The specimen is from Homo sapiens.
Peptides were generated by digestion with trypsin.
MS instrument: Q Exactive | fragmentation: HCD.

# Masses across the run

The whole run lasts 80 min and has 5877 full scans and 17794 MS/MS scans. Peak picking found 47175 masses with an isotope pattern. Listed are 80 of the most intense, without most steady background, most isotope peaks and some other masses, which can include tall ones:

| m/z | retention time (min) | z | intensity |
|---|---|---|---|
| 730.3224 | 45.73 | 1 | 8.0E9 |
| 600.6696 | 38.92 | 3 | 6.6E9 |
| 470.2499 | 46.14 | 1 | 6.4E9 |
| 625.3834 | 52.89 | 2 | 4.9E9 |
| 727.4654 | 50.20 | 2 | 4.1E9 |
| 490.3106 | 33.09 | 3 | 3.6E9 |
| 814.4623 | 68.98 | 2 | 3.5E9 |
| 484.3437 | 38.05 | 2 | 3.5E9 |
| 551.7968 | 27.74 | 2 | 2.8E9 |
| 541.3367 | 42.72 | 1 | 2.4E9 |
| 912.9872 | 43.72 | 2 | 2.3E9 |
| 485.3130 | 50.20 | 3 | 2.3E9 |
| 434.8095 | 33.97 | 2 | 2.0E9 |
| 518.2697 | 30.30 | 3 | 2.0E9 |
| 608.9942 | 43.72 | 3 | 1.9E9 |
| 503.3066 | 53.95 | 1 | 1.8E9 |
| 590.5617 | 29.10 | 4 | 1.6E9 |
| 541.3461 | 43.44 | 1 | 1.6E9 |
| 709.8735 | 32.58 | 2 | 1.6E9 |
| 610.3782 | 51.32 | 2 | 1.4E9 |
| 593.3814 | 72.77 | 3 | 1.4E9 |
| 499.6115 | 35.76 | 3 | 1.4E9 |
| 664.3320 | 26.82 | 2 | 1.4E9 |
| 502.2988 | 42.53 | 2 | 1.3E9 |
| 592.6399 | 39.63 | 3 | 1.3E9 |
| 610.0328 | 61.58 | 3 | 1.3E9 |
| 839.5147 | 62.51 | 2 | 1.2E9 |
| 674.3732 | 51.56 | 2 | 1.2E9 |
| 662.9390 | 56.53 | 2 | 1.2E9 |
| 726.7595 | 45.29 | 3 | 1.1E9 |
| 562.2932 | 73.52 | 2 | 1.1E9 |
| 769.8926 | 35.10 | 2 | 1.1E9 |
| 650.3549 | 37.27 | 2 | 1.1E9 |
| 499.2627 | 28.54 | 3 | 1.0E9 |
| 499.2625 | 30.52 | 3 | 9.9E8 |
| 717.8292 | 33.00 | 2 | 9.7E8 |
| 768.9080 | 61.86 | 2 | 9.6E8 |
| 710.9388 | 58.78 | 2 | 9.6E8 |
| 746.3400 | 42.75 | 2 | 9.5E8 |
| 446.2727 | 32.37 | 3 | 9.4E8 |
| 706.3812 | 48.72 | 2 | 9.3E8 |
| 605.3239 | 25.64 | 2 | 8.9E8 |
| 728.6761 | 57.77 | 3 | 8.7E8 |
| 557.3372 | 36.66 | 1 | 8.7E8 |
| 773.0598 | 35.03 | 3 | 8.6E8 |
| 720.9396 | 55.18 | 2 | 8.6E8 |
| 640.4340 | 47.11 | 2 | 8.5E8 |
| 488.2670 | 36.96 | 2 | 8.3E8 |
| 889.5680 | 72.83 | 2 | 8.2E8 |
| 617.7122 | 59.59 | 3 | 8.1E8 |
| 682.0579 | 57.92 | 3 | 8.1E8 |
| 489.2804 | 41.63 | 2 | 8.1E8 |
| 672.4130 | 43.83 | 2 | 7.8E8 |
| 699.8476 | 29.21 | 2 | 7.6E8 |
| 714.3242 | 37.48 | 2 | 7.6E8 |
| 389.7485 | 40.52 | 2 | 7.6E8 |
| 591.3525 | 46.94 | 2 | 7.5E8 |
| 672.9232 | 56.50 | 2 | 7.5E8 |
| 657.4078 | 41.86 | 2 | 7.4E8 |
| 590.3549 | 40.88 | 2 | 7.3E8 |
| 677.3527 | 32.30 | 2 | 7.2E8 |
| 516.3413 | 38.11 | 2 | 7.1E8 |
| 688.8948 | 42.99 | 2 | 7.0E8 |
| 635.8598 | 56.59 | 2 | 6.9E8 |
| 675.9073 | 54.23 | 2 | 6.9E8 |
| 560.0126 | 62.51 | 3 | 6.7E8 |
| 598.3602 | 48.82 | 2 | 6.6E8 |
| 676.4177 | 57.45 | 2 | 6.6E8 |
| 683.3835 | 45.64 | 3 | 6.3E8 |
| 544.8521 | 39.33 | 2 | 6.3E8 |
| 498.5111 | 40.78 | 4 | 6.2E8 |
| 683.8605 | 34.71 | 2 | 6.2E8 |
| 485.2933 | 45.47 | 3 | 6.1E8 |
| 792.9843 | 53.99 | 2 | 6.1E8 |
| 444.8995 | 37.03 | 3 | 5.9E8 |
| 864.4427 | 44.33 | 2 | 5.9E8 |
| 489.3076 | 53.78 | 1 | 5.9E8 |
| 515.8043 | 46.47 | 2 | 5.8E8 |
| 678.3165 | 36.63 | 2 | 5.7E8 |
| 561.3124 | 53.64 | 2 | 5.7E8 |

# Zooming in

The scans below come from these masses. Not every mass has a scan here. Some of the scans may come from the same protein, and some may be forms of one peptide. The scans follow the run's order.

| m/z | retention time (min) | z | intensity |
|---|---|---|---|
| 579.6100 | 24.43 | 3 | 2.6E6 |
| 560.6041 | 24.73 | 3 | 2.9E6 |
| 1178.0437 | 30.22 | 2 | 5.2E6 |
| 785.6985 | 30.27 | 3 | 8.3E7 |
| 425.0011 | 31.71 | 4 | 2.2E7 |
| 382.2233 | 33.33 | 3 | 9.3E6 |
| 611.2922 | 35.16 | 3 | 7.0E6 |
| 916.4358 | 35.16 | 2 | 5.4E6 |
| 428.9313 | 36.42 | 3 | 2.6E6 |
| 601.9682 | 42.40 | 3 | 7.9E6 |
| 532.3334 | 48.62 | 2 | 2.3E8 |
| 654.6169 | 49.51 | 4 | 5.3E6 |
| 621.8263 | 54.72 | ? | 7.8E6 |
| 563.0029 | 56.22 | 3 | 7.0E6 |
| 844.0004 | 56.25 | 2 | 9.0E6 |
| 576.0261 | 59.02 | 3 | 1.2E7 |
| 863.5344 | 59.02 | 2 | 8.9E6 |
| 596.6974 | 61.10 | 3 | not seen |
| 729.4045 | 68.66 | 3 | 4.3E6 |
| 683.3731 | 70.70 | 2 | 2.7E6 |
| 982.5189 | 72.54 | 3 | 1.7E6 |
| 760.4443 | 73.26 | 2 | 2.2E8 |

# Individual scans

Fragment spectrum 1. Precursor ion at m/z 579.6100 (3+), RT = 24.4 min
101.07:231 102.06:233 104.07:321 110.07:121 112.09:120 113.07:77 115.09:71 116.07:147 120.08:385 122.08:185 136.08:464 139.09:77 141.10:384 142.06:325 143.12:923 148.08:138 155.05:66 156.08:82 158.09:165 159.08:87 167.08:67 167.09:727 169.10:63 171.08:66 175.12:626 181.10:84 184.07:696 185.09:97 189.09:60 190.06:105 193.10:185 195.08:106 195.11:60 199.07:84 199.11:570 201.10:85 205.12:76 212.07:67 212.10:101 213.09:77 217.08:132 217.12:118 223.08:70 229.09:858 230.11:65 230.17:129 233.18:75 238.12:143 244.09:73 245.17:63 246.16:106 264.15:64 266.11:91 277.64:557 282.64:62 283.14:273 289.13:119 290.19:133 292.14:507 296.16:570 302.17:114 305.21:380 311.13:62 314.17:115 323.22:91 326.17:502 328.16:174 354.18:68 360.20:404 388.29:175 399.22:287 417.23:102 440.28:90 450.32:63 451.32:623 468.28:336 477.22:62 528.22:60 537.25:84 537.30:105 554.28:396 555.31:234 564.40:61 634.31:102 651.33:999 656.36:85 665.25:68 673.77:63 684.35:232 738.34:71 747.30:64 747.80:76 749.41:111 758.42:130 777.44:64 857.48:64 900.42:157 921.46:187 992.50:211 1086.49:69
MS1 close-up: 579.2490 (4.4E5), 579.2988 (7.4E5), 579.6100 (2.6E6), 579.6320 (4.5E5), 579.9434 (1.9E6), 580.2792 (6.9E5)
Annotation: 175.12 is y1, 246.16 is y2, 360.20 is y3, 554.28 is y4, 277.64 is y4(2+), 651.33 is y5, 326.17 is y5(2+), 468.28 is b1, 555.31 is b2, 684.35 is b3, 900.42 is b5, 1086.49 is b7, 158.09 is y1-17, 537.25 is y4-17, 634.31 is y5-17, 537.30 is b2-18, 440.28 is a1, 656.36 is a3, 477.22 is int(PH(+57.02)NA), 102.06 is imm E, 110.07 is imm H, 112.09 is imm R-17, 136.08 is imm Y, 305.21 is intact tag
First choice: (+304.21)-YSETDADPH(+57.02)NAR [90%]

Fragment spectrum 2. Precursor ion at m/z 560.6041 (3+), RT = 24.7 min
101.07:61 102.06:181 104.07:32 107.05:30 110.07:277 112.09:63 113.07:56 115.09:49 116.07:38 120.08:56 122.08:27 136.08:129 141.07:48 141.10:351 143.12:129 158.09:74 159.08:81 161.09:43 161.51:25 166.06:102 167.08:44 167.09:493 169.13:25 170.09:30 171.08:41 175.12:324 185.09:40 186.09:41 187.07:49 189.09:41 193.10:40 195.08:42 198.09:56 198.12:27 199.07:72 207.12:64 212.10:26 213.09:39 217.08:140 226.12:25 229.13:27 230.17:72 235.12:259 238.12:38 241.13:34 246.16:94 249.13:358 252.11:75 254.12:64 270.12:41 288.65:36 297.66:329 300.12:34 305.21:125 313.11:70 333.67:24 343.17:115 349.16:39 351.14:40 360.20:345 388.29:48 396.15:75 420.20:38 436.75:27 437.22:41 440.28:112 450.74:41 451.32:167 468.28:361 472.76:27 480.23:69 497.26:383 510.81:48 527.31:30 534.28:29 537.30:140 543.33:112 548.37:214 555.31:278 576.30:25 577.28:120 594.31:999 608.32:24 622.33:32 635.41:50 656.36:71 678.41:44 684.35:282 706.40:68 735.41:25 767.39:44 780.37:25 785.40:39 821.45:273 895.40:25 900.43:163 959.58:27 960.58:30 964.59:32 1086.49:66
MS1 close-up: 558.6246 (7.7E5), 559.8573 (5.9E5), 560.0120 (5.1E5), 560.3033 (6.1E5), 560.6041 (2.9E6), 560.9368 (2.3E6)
Compared with scan 1, the neutral mass is about 57.02 Da lighter. The peaks in common include that scan's b1, b2, b3, b5, b7, y1, y2 and y3. Shifted by that mass, divided by the ion's charge: scan 1's y4 to 497.26, y4(2+) to 249.13, y5 to 594.31, y5(2+) to 297.66.
Annotation: 175.12 is y1, 246.16 is y2, 360.20 is y3, 497.26 is y4, 249.13 is y4(2+), 594.31 is y5, 297.66 is y5(2+), 780.37 is y7, 895.40 is y8, 468.28 is b1, 555.31 is b2, 684.35 is b3, 785.40 is b4, 900.43 is b5, 1086.49 is b7, 158.09 is y1-17, 229.13 is y2-17, 343.17 is y3-17, 480.23 is y4-17, 577.28 is y5-17, 537.30 is b2-18, 767.39 is b4-18, 440.28 is a1, 527.31 is a2, 656.36 is a3, 159.08 is int(DA-28), 185.09 is int(DP-28), 186.09 is int(NA), 187.07 is int(DA), 189.09 is int(SE-28), 199.07 is int(SE-18), 207.12 is int(PH-28), 213.09 is int(DP), 217.08 is int(SE), 235.12 is int(PH), 252.11 is int(HN), 349.16 is int(PHN), 420.20 is int(PHNA), 102.06 is imm E, 110.07 is imm H, 112.09 is imm R-17, 136.08 is imm Y, 305.21 is intact tag
First choice: (+304.21)-YSETDADPHNAR [99%]

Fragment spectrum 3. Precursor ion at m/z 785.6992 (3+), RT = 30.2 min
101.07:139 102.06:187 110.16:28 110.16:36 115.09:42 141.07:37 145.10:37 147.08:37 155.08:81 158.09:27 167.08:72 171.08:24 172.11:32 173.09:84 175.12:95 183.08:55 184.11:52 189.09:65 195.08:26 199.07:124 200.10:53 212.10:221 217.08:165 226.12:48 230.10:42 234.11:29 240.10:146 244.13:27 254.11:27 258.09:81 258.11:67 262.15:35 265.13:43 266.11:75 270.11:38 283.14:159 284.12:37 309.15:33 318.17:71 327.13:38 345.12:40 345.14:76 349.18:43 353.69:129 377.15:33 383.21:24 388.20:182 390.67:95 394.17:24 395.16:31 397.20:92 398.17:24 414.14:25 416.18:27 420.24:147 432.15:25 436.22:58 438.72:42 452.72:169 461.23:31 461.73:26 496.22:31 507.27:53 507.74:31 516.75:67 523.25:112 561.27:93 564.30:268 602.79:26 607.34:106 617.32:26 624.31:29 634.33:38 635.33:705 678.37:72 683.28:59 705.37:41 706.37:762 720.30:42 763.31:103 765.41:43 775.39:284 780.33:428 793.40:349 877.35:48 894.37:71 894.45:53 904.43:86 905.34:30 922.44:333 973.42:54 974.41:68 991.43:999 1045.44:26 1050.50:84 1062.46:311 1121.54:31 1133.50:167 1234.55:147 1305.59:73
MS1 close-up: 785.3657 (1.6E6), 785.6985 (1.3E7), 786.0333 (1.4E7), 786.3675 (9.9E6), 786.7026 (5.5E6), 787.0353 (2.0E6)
Annotation: 175.12 is y1, 262.15 is y2, 349.18 is y3, 436.22 is y4, 523.25 is y5, 683.28 is y6, 780.33 is y7, 390.67 is y7(2+), 894.37 is y8, 991.43 is y9, 496.22 is y9(2+), 1062.46 is y10, 1133.50 is y11, 1234.55 is y12, 1305.59 is y13, 420.24 is b1, 507.27 is b2, 564.30 is b3, 635.33 is b4, 706.37 is b5, 793.40 is b6, 922.44 is b7, 1050.50 is b8, 1121.54 is b9, 158.09 is y1-17, 763.31 is y7-17, 877.35 is y8-17, 973.42 is y9-18, 974.41 is y9-17, 1045.44 is y10-17, 617.32 is b4-18, 775.39 is b6-18, 904.43 is b7-18, 607.34 is a4, 678.37 is a5, 765.41 is a6, 894.45 is a7, 145.10 is int(AT-28), 155.08 is int(AT-18), 172.11 is int(QA-28), 173.09 is int(AT), 184.11 is int(PN-28), 189.09 is int(SE-28), 199.07 is int(SE-18), 200.10 is int(QA), 212.10 is int(PN), 217.08 is int(SE), 226.12 is int(ATA-18), 230.10 is int(PC(+57.02)-28), 240.10 is int(EQ-18), 244.13 is int(ATA), 258.09 is int(PC(+57.02)), 258.11 is int(EQ), 283.14 is int(APN), 309.15 is int(PNP), 327.13 is int(SEQ-18), 345.12 is int(PC(+57.02)S), 345.14 is int(SEQ), 416.18 is int(ASEQ), 432.15 is int(PC(+57.02)SS), 101.07 is imm Q, 102.06 is imm E
First choice: (+304.21)-DSGAASEQATAAPNPC(+57.02)SSSSR [99%]

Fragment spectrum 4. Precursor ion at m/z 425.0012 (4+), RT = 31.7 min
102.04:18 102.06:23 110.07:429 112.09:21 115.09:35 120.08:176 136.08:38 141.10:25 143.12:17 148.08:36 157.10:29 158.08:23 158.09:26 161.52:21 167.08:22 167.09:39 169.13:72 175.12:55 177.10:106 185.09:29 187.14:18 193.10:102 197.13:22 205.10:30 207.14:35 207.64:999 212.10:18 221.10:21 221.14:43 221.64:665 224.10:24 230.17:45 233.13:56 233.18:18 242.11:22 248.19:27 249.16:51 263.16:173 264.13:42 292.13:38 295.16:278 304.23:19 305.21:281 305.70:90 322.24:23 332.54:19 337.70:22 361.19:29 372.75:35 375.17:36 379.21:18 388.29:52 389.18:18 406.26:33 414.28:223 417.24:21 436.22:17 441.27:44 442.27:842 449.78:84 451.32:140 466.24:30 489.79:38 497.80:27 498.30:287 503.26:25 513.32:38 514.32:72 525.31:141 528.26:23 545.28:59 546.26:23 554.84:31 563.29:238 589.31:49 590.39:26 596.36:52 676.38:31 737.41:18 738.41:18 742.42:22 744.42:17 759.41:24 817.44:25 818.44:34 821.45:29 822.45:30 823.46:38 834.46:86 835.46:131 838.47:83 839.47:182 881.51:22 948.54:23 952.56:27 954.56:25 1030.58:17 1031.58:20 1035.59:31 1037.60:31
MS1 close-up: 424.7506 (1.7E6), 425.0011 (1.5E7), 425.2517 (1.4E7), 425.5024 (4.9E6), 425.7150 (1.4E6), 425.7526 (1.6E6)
Annotation: 451.32 is y1, 406.26 is y4(2+), 449.78 is y5(2+), 498.30 is y6(2+), 332.54 is y6(3+), 554.84 is y7(2+), 442.27 is b1, 221.64 is b1(2+), 589.31 is b2, 295.16 is b2(2+), 590.39 is y2-17, 881.51 is y5-17, 489.79 is y6-17(2+), 525.31 is b2-64, 414.28 is a1, 157.10 is int(PS-28), 167.08 is int(PS-18), 177.10 is int(GF-28), 185.09 is int(PS), 205.10 is int(GF), 224.10 is int(PSG-18), 242.11 is int(PSG), 292.13 is int(SGF), 389.18 is int(PSGF), 545.28 is int(PSGFR), 110.07 is imm H, 112.09 is imm R-17, 120.08 is imm F, 305.21 is intact tag
First choice: (+304.21)-HM(+15.99)LPSGFRK(+304.21) [99%]

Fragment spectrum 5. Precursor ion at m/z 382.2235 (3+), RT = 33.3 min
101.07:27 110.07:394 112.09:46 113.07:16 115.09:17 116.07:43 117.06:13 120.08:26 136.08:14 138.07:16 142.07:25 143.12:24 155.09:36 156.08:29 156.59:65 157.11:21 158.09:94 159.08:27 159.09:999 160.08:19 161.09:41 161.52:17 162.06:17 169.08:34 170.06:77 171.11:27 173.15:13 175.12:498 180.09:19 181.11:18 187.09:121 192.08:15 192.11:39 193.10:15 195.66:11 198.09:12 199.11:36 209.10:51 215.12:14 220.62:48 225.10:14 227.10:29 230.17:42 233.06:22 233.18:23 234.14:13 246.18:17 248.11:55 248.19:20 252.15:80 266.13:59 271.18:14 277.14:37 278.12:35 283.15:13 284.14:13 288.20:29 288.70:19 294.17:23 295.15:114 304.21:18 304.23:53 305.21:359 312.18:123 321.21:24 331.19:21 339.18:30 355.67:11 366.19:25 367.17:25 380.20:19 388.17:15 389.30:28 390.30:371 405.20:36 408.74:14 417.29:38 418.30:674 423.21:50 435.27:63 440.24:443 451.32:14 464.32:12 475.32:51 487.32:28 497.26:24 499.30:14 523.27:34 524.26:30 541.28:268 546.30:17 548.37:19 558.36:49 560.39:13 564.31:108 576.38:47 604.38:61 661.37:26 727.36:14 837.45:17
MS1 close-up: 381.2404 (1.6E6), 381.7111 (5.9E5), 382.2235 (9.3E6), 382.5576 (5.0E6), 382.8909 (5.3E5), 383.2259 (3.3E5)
Annotation: 175.12 is y1, 312.18 is y2, 156.59 is y2(2+), 192.11 is y3(2+), 440.24 is y4, 220.62 is y4(2+), 541.28 is y5, 727.36 is y6, 418.30 is b1, 604.38 is b2, 157.11 is y1-18, 158.09 is y1-17, 294.17 is y2-18, 295.15 is y2-17, 366.19 is y3-17, 423.21 is y4-17, 523.27 is y5-18, 524.26 is y5-17, 355.67 is y6-17(2+), 390.30 is a1, 576.38 is a2, 159.08 is int(TG), 181.11 is int(AH-28), 209.10 is int(AH), 266.13 is int(GAH), 367.17 is int(TGAH), 110.07 is imm H, 112.09 is imm R-17, 159.09 is imm W, 305.21 is intact tag
First choice: (+304.21)-LWTGAHR [99%]

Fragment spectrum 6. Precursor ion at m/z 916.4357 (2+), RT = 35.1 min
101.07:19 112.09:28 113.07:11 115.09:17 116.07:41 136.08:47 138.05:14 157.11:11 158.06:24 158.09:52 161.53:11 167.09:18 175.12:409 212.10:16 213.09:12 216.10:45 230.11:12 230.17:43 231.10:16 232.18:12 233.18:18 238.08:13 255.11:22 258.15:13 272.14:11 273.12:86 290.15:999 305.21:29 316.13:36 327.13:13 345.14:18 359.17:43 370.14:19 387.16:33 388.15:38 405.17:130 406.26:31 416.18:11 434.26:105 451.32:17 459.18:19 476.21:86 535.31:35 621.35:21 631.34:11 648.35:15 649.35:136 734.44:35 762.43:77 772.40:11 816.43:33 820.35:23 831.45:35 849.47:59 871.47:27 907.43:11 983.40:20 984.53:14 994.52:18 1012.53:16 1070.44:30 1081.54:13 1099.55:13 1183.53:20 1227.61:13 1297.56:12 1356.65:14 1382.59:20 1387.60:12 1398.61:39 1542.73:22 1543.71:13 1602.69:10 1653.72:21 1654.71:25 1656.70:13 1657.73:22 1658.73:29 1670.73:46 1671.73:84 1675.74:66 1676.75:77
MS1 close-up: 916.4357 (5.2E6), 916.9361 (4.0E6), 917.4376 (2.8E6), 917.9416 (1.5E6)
Annotation: 175.12 is y1, 290.15 is y2, 405.17 is y3, 476.21 is y4, 820.35 is y7, 983.40 is y8, 1070.44 is y9, 1183.53 is y10, 1297.56 is y11, 1398.61 is y12, 434.26 is b1, 535.31 is b2, 649.35 is b3, 762.43 is b4, 849.47 is b5, 1012.53 is b6, 1099.55 is b7, 1227.61 is b8, 1356.65 is b9, 1542.73 is b11, 157.11 is y1-18, 158.09 is y1-17, 272.14 is y2-18, 273.12 is y2-17, 387.16 is y3-18, 388.15 is y3-17, 459.18 is y4-17, 631.34 is b3-18, 831.45 is b5-18, 994.52 is b6-18, 1081.54 is b7-18, 406.26 is a1, 621.35 is a3, 734.44 is a4, 984.53 is a6, 907.43 is parent-18(2+), 216.10 is int(TN), 327.13 is int(SQE-18), 345.14 is int(SQE), 416.18 is int(SQEA), 101.07 is imm Q, 112.09 is imm R-17, 136.08 is imm Y, 305.21 is intact tag
First choice: (+304.21)-ETNISYSQEADDR [99%]

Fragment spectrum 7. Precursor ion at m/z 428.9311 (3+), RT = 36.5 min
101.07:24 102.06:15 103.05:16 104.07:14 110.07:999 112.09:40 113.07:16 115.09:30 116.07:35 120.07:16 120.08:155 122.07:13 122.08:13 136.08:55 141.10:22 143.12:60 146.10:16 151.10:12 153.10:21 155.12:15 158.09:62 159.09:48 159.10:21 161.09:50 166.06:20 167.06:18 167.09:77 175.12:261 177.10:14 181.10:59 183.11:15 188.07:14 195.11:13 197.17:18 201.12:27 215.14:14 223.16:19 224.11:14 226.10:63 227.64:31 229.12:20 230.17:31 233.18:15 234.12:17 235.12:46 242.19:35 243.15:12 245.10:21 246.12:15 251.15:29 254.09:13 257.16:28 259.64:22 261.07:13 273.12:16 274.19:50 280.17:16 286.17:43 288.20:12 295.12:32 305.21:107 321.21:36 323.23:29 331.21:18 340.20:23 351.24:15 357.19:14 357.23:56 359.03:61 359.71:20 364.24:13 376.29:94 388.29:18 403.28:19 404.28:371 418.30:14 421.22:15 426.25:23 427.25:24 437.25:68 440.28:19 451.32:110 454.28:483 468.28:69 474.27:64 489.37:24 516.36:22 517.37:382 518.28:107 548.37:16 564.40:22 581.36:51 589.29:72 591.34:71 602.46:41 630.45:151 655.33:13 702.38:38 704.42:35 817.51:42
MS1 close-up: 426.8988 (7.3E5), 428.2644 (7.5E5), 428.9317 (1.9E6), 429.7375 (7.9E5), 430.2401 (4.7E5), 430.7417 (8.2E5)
Annotation: 175.12 is y1, 274.19 is y2, 421.22 is y3, 518.28 is y4, 259.64 is y4(2+), 655.33 is y5, 404.28 is b1, 517.37 is b2, 630.45 is b3, 158.09 is y1-17, 257.16 is y2-17, 357.23 is y3-64, 454.28 is y4-64, 227.64 is y4-64(2+), 591.34 is y5-64, 704.42 is y6-64, 817.51 is y7-64, 376.29 is a1, 489.37 is a2, 602.46 is a3, 223.16 is int(LH-28), 235.12 is int(HP), 245.10 is int(PM(+15.99)), 251.15 is int(LH), 364.24 is int(LLH), 110.07 is imm H, 112.09 is imm R-17, 305.21 is intact tag
First choice: (+304.21)-VLLHPM(+15.99)VR [99%]

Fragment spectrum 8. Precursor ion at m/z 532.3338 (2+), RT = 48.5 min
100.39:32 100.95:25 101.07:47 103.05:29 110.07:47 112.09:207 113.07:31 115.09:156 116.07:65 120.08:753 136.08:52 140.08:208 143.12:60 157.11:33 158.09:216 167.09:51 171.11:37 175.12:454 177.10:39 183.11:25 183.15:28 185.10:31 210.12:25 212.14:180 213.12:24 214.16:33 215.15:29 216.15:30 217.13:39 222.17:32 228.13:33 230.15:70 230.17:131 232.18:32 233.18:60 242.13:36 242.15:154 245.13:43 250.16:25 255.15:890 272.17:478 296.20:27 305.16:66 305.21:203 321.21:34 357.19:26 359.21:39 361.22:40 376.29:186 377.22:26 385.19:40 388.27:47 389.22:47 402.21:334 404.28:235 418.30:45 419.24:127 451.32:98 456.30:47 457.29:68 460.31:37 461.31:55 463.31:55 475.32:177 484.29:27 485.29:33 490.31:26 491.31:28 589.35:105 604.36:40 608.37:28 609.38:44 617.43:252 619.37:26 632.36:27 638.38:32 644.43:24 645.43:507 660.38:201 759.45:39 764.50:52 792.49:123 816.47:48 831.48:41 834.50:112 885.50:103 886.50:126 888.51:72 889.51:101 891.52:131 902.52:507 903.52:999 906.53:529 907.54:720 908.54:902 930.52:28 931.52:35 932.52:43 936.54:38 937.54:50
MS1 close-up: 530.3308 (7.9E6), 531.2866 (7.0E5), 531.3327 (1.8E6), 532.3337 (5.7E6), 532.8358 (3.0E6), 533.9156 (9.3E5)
Annotation: 175.12 is y1, 272.17 is y2, 419.24 is y3, 589.35 is y5, 660.38 is y6, 404.28 is b1, 475.32 is b2, 645.43 is b4, 792.49 is b5, 157.11 is y1-18, 158.09 is y1-17, 255.15 is y2-17, 402.21 is y3-17, 376.29 is a1, 617.43 is a4, 764.50 is a5, 242.15 is int(AGI), 389.22 is int(AGIF), 112.09 is imm R-17, 120.08 is imm F, 305.21 is intact tag
First choice: (+304.21)-VAGIFPR [85%]; another sequence or form [15%]

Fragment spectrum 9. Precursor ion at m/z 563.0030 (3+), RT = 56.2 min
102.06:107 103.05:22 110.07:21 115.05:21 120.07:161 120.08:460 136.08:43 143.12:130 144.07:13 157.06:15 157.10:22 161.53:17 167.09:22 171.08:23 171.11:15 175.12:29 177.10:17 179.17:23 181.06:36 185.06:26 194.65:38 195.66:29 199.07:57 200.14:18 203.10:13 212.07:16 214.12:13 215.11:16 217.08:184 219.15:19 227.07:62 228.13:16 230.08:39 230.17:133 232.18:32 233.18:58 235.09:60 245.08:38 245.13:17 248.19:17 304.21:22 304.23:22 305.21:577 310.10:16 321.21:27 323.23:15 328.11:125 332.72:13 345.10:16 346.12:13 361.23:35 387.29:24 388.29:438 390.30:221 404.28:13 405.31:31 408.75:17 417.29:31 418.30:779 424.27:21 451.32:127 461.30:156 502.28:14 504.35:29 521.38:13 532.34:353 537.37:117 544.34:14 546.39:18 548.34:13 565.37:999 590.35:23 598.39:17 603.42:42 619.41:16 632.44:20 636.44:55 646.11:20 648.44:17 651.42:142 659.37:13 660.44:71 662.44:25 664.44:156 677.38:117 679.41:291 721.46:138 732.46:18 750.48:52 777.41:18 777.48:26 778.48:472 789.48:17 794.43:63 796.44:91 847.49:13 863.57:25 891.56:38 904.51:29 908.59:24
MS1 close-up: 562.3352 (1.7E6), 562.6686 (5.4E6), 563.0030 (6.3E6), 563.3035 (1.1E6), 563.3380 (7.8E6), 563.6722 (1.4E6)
Annotation: 120.07 is y1, 235.09 is y2, 796.44 is y4, 418.30 is b1, 565.37 is b2, 664.44 is b3, 721.46 is b4, 778.48 is b5, 891.56 is b6, 662.44 is b7(2+), 102.06 is y1-18, 217.08 is y2-18, 346.12 is y3-18, 390.30 is a1, 537.37 is a2, 636.44 is a3, 750.48 is a5, 863.57 is a6, 115.05 is int(GG), 143.12 is int(GI-28), 157.10 is int(VG), 171.11 is int(GI), 214.12 is int(VGG), 227.07 is int(ED-18), 228.13 is int(GGI), 245.08 is int(ED), 546.39 is int(IK(+304.21)), 603.42 is int(GIK(+304.21)), 659.37 is int(K(+304.21)ED-18), 660.44 is int(GGIK(+304.21)), 677.38 is int(K(+304.21)ED), 732.46 is int(GIK(+304.21)E), 120.08 is imm F, 305.21 is intact tag
First choice: (+304.21)-IFVGGIK(+304.21)EDT [70%]; (+304.21)-LFVGGIK(+304.21)EDT [30%]
I/L variants: identical fragment masses.

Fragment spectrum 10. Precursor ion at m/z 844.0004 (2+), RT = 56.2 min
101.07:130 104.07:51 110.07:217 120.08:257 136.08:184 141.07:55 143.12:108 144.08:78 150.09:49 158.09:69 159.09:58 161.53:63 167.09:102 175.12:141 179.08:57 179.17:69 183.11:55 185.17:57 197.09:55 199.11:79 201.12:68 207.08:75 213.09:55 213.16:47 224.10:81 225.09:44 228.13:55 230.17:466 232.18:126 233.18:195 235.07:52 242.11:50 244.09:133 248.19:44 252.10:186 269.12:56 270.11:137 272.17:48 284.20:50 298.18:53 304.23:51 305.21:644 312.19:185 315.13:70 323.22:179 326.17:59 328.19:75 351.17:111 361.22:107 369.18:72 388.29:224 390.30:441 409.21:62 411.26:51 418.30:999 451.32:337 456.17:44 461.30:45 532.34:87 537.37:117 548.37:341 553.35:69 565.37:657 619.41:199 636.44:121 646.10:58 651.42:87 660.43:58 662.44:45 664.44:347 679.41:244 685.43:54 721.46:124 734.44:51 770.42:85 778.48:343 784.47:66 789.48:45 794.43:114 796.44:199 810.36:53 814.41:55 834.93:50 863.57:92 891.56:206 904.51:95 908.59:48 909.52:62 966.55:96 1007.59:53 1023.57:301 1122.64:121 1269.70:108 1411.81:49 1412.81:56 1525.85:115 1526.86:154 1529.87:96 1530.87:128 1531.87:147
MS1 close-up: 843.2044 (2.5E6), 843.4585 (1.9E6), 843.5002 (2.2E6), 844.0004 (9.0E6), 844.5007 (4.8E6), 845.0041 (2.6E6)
Annotation: 796.44 is y4, 909.52 is y5, 966.55 is y6, 1023.57 is y7, 1122.64 is y8, 1269.70 is y9, 418.30 is b1, 565.37 is b2, 664.44 is b3, 721.46 is b4, 778.48 is b5, 891.56 is b6, 662.44 is b7(2+), 784.47 is b9(2+), 390.30 is a1, 537.37 is a2, 636.44 is a3, 863.57 is a6, 228.13 is int(GGI), 660.43 is int(GGIK(+304.21)), 120.08 is imm F, 305.21 is intact tag
First choice: (+304.21)-IFVGGIK(+304.21)EDT [70%]; (+304.21)-LFVGGIK(+304.21)EDT [30%]
I/L variants: identical fragment masses.

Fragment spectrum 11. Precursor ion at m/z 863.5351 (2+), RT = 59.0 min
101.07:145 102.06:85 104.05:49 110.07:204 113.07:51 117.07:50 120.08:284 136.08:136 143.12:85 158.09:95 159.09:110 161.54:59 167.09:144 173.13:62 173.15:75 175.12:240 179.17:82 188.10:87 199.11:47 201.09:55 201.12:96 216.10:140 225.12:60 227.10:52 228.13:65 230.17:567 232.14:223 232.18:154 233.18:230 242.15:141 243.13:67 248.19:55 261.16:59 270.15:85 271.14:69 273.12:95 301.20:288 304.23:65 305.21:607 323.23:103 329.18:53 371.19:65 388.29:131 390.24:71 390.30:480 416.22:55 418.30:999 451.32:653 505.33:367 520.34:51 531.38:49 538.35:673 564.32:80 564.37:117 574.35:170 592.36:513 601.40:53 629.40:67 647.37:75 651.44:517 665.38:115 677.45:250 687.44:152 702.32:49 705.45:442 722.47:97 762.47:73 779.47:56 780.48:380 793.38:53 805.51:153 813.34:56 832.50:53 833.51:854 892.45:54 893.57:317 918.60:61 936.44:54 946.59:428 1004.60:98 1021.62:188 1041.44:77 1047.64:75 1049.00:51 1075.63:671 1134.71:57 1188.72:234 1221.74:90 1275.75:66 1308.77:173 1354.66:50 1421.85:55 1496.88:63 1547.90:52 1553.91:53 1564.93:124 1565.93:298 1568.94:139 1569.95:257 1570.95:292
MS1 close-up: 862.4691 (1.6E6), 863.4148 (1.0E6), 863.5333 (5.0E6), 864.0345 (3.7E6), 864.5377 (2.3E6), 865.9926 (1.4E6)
Annotation: 451.32 is y1, 538.35 is y2, 651.44 is y3, 780.48 is y4, 893.57 is y5, 1021.62 is y6, 1134.71 is y7, 1221.74 is y8, 1308.77 is y9, 418.30 is b1, 505.33 is b2, 592.36 is b3, 705.45 is b4, 833.51 is b5, 946.59 is b6, 1075.63 is b7, 1188.72 is b8, 1275.75 is b9, 520.34 is y2-18, 762.47 is y4-18, 1004.60 is y6-17, 574.35 is b3-18, 687.44 is b4-18, 390.30 is a1, 564.37 is a3, 677.45 is a4, 805.51 is a5, 918.60 is a6, 1047.64 is a7, 173.13 is int(SL-28), 201.12 is int(SL), 225.12 is int(LE-18), 242.15 is int(LQ), 243.13 is int(LE), 329.18 is int(SLQ), 371.19 is int(QLE), 416.22 is int(SSLQ), 101.07 is imm Q, 102.06 is imm E, 305.21 is intact tag
First choice: (+304.21)-LSSLQLELSK(+304.21) [99%]

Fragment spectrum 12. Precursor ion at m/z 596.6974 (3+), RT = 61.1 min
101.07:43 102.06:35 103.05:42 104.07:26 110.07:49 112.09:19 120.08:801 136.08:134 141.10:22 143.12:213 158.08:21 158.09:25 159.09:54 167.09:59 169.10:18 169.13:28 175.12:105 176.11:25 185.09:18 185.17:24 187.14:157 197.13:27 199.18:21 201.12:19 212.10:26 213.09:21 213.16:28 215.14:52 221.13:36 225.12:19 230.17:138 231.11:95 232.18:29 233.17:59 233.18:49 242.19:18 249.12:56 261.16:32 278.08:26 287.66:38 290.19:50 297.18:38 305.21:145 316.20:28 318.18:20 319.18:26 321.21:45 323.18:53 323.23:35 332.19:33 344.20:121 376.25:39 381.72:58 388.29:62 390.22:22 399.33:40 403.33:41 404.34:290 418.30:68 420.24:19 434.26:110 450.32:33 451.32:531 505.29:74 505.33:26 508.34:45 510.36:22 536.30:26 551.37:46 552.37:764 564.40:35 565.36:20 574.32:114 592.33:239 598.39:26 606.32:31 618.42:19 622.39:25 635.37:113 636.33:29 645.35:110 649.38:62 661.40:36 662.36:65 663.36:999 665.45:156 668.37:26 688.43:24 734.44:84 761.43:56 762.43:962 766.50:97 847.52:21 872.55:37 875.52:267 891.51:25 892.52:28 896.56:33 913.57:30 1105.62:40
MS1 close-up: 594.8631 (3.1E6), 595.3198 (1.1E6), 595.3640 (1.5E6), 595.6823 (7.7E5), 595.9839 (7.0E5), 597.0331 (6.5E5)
Annotation: 451.32 is y1, 552.37 is y2, 665.45 is y3, 766.50 is y4, 913.57 is y5, 434.26 is b1, 505.29 is b2, 592.33 is b3, 663.36 is b4, 762.43 is b5, 875.52 is b6, 574.32 is b3-18, 645.35 is b4-18, 1105.62 is b8-18, 635.37 is a4, 734.44 is a5, 847.52 is a6, 185.17 is int(VL-28), 187.14 is int(TI-28), 197.13 is int(TI-18), 213.16 is int(VL), 215.14 is int(TI), 221.13 is int(FT-28), 231.11 is int(FT-18), 233.17 is int(LF-28), 249.12 is int(FT), 261.16 is int(LF), 102.06 is imm E, 120.08 is imm F, 305.21 is intact tag
First choice: (+304.21)-EASAVLFTITK(+304.21) [99%]

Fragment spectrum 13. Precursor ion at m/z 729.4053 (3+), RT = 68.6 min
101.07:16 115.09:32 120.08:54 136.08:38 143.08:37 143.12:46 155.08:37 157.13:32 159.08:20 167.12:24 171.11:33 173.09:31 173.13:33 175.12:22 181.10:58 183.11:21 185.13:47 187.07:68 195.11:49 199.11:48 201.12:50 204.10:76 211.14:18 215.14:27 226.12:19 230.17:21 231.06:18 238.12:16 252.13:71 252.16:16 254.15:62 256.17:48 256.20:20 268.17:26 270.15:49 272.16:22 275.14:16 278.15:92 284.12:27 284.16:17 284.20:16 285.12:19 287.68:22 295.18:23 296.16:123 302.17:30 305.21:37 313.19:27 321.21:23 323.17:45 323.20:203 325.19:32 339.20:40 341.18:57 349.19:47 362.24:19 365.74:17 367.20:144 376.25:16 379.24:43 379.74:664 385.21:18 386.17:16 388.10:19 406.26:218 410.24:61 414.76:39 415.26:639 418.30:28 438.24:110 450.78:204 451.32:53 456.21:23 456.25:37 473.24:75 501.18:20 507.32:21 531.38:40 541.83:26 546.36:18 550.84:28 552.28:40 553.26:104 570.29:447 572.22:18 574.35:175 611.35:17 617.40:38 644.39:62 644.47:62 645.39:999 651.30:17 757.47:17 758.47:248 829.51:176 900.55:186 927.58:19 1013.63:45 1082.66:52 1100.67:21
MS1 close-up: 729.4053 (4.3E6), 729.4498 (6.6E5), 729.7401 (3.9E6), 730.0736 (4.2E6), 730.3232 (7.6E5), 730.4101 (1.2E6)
Annotation: 204.10 is y2, 275.14 is y3, 473.24 is y5, 570.29 is y6, 406.26 is b1, 574.35 is b3, 645.39 is b4, 758.47 is b5, 829.51 is b6, 900.55 is b7, 1013.63 is b8, 1100.67 is b9, 187.07 is y2-17, 456.21 is y5-17, 552.28 is y6-18, 553.26 is y6-17, 1082.66 is b9-18, 546.36 is a3, 617.40 is a4, 252.13 is int(PTA-18), 254.15 is int(ALS-18), 256.17 is int(AAL), 270.15 is int(PTA), 272.16 is int(ALS), 278.15 is int(TPP-18), 284.16 is int(SLT-18), 296.16 is int(TPP), 302.17 is int(SLT), 341.18 is int(PTAA), 367.20 is int(PPTA), 438.24 is int(PPTAA), 305.21 is intact tag
First choice: (+304.21)-TPAALAALSLTGSGTPPTAAN [99%]

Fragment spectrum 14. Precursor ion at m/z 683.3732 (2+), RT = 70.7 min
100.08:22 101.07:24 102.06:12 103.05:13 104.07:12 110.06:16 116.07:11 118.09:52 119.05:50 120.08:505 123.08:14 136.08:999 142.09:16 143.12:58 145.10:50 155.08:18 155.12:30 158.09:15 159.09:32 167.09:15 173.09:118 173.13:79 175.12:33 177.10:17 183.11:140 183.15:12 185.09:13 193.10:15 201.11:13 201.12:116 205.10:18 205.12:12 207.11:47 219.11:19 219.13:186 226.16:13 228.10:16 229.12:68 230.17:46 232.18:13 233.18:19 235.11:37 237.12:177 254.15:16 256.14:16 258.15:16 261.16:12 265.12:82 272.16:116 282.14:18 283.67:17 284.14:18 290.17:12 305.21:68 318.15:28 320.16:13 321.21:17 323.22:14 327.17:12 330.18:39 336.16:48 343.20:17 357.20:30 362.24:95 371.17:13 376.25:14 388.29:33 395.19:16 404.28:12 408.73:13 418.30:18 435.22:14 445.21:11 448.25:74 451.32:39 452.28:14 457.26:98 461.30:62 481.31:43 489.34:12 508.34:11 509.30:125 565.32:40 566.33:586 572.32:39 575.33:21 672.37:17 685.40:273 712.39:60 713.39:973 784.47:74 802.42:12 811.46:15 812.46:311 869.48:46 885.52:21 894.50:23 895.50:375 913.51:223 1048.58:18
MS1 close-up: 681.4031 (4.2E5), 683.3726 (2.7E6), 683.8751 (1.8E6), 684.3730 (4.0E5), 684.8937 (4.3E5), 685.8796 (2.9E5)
Annotation: 118.09 is y1, 219.13 is y2, 290.17 is y3, 362.24 is b1, 509.30 is b2, 566.33 is b3, 713.39 is b4, 812.46 is b5, 913.51 is b6, 100.08 is y1-18, 201.12 is y2-18, 272.16 is y3-18, 435.22 is y4-18, 895.50 is b6-18, 481.31 is a2, 685.40 is a4, 784.47 is a5, 885.52 is a6, 145.10 is int(AT-28), 155.08 is int(AT-18), 173.09 is int(AT), 177.10 is int(FG-28), 205.10 is int(FG), 207.11 is int(YA-28), 235.11 is int(YA), 237.12 is int(TY-28), 265.12 is int(TY), 318.15 is int(TYA-18), 336.16 is int(TYA), 120.08 is imm F, 136.08 is imm Y, 305.21 is intact tag
First choice: (+304.21)-GFGFVTYATV [99%]

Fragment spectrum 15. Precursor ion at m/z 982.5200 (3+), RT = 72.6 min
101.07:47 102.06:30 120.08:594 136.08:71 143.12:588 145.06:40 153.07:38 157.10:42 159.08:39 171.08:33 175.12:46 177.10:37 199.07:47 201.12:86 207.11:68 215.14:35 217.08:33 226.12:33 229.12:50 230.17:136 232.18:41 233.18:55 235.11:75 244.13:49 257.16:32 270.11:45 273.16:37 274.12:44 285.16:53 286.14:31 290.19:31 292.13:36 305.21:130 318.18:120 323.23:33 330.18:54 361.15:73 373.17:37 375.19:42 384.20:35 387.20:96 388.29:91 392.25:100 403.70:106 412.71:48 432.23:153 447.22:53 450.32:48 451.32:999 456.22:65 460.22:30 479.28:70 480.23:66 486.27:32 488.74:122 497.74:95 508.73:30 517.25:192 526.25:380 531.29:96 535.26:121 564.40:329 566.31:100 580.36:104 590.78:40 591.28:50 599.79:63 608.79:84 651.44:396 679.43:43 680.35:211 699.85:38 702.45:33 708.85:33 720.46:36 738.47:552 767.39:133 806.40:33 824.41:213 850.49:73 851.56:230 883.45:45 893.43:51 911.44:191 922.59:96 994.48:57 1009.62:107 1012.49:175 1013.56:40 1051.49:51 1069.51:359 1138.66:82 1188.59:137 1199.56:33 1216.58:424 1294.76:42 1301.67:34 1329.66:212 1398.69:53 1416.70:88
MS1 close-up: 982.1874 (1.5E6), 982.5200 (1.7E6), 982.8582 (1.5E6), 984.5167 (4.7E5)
Annotation: 451.32 is y1, 564.40 is y2, 651.44 is y3, 738.47 is y4, 851.56 is y5, 922.59 is y6, 1009.62 is y7, 1138.66 is y8, 1294.76 is y10, 392.25 is b1, 479.28 is b2, 566.31 is b3, 680.35 is b4, 767.39 is b5, 824.41 is b6, 911.44 is b7, 1012.49 is b8, 1069.51 is b9, 1216.58 is b10, 1329.66 is b11, 1416.70 is b12, 720.46 is y4-18, 806.40 is b6-18, 893.43 is b7-18, 994.48 is b8-18, 1051.49 is b9-18, 1199.56 is b10-17, 1398.69 is b12-18, 883.45 is a7, 1188.59 is a10, 1301.67 is a11, 145.06 is int(SG), 157.10 is int(GV), 159.08 is int(TG), 199.07 is int(ES-18), 201.12 is int(IS), 207.11 is int(SF-28), 217.08 is int(ES), 226.12 is int(SGV-18), 229.12 is int(VE), 235.11 is int(SF), 244.13 is int(SGV), 274.12 is int(FSG-18), 286.14 is int(GVE), 292.13 is int(FSG), 318.18 is int(GFI), 373.17 is int(SGVE), 102.06 is imm E, 120.08 is imm F, 305.21 is intact tag
First choice: (+304.21)-SSSNSGSTGFISFSGVESALSSLK(+304.21) with an M+1 precursor [99%]

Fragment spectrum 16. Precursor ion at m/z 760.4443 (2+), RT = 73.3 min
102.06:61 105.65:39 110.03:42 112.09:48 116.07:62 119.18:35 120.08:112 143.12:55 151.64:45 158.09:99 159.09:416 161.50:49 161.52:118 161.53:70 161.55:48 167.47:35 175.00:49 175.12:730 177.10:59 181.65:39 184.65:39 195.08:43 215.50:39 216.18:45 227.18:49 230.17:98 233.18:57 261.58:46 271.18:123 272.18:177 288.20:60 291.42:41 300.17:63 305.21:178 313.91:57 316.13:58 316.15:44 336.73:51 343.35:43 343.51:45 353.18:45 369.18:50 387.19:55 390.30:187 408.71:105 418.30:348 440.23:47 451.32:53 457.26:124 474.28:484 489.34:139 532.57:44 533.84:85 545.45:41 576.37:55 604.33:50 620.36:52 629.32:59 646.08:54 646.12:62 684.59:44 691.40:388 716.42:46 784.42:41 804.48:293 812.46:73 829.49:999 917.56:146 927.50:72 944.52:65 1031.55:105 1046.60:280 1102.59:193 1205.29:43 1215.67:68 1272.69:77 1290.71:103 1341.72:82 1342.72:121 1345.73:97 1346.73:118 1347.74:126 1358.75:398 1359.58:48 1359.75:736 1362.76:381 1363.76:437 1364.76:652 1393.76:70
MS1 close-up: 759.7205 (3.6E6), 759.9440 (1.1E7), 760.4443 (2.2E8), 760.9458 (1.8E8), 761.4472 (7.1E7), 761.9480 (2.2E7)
Annotation: 175.12 is y1, 288.20 is y2, 474.28 is y3, 829.49 is y6, 944.52 is y7, 1031.55 is y8, 1102.59 is y9, 418.30 is b1, 489.34 is b2, 691.40 is b4, 804.48 is b5, 917.56 is b6, 1046.60 is b7, 158.09 is y1-17, 271.18 is y2-17, 457.26 is y3-17, 812.46 is y6-17, 927.50 is y7-17, 390.30 is a1, 227.18 is int(LL), 272.18 is int(WI-28), 300.17 is int(WI), 316.13 is int(EW), 316.15 is int(SDL), 387.19 is int(ASDL), 102.06 is imm E, 112.09 is imm R-17, 159.09 is imm W, 305.21 is intact tag
First choice: (+304.21)-LASDLLEWIR [99%]

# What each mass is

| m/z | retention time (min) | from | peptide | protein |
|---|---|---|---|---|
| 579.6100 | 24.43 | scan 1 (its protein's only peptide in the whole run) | (+304.21)-YSETDADPH(+57.02)NAR | SCD5 (rests on one peptide) |
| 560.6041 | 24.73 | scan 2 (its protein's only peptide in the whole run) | (+304.21)-YSETDADPHNAR | SCD5 (rests on one peptide) |
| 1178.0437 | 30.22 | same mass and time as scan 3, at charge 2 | (+304.21)-DSGAASEQATAAPNPC(+57.02)SSSSR | LMF2 |
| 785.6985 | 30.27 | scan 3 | (+304.21)-DSGAASEQATAAPNPC(+57.02)SSSSR | LMF2 |
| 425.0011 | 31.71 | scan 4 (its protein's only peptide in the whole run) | (+304.21)-HM(+15.99)LPSGFRK(+304.21) | RPL32 (rests on one peptide) |
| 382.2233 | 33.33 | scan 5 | (+304.21)-LWTGAHR | LMF2 |
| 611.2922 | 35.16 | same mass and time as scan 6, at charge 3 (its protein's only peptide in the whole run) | (+304.21)-ETNISYSQEADDR | AGPS (rests on one peptide) |
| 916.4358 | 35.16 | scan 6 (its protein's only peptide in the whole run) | (+304.21)-ETNISYSQEADDR | AGPS (rests on one peptide) |
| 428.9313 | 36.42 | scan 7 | (+304.21)-VLLHPM(+15.99)VR | VARS2 |
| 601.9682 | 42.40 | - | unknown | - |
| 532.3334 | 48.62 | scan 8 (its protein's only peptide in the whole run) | (+304.21)-VAGIFPR | CLPTM1 (rests on one peptide) |
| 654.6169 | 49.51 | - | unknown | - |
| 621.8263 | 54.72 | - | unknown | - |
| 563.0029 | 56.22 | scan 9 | (+304.21)-IFVGGIK(+304.21)EDT (I or L uncertain) | HNRNPA1 (or a close relative) |
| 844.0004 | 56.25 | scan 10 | (+304.21)-IFVGGIK(+304.21)EDT (I or L uncertain) | HNRNPA1 (or a close relative) |
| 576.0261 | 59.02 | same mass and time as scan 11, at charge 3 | (+304.21)-LSSLQLELSK(+304.21) | VARS2 |
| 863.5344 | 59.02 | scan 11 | (+304.21)-LSSLQLELSK(+304.21) | VARS2 |
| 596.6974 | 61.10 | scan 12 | (+304.21)-EASAVLFTITK(+304.21) | RPS6KA3 |
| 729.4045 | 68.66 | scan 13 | (+304.21)-TPAALAALSLTGSGTPPTAAN | SRRM2 |
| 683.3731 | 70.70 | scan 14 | (+304.21)-GFGFVTYATV | HNRNPA1 (or a close relative) |
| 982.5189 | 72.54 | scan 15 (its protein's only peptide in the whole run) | (+304.21)-SSSNSGSTGFISFSGVESALSSLK(+304.21) with an M+1 precursor | NSMCE2 (rests on one peptide) |
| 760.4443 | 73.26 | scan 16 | (+304.21)-LASDLLEWIR | ACTN4 (or a close relative) |

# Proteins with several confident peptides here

- Scans 3 and 5: 2 peptides of Lipase maturation factor 2 (LMF2, Q9BU23). These scans cover residues 432-438 and 681-701 of its 707 residues.
- Scans 7 and 11: 2 peptides of Valine--tRNA ligase, mitochondrial (VARS2, Q5ST30). These scans cover residues 645-652 and 1031-1040 of its 1063 residues.
- Scans 9, 10 and 14: 2 peptides of Heterogeneous nuclear ribonucleoprotein A1 (HNRNPA1, P09651). These scans cover residues 56-65 and 107-116 of its 372 residues. Each could also come from a close relative.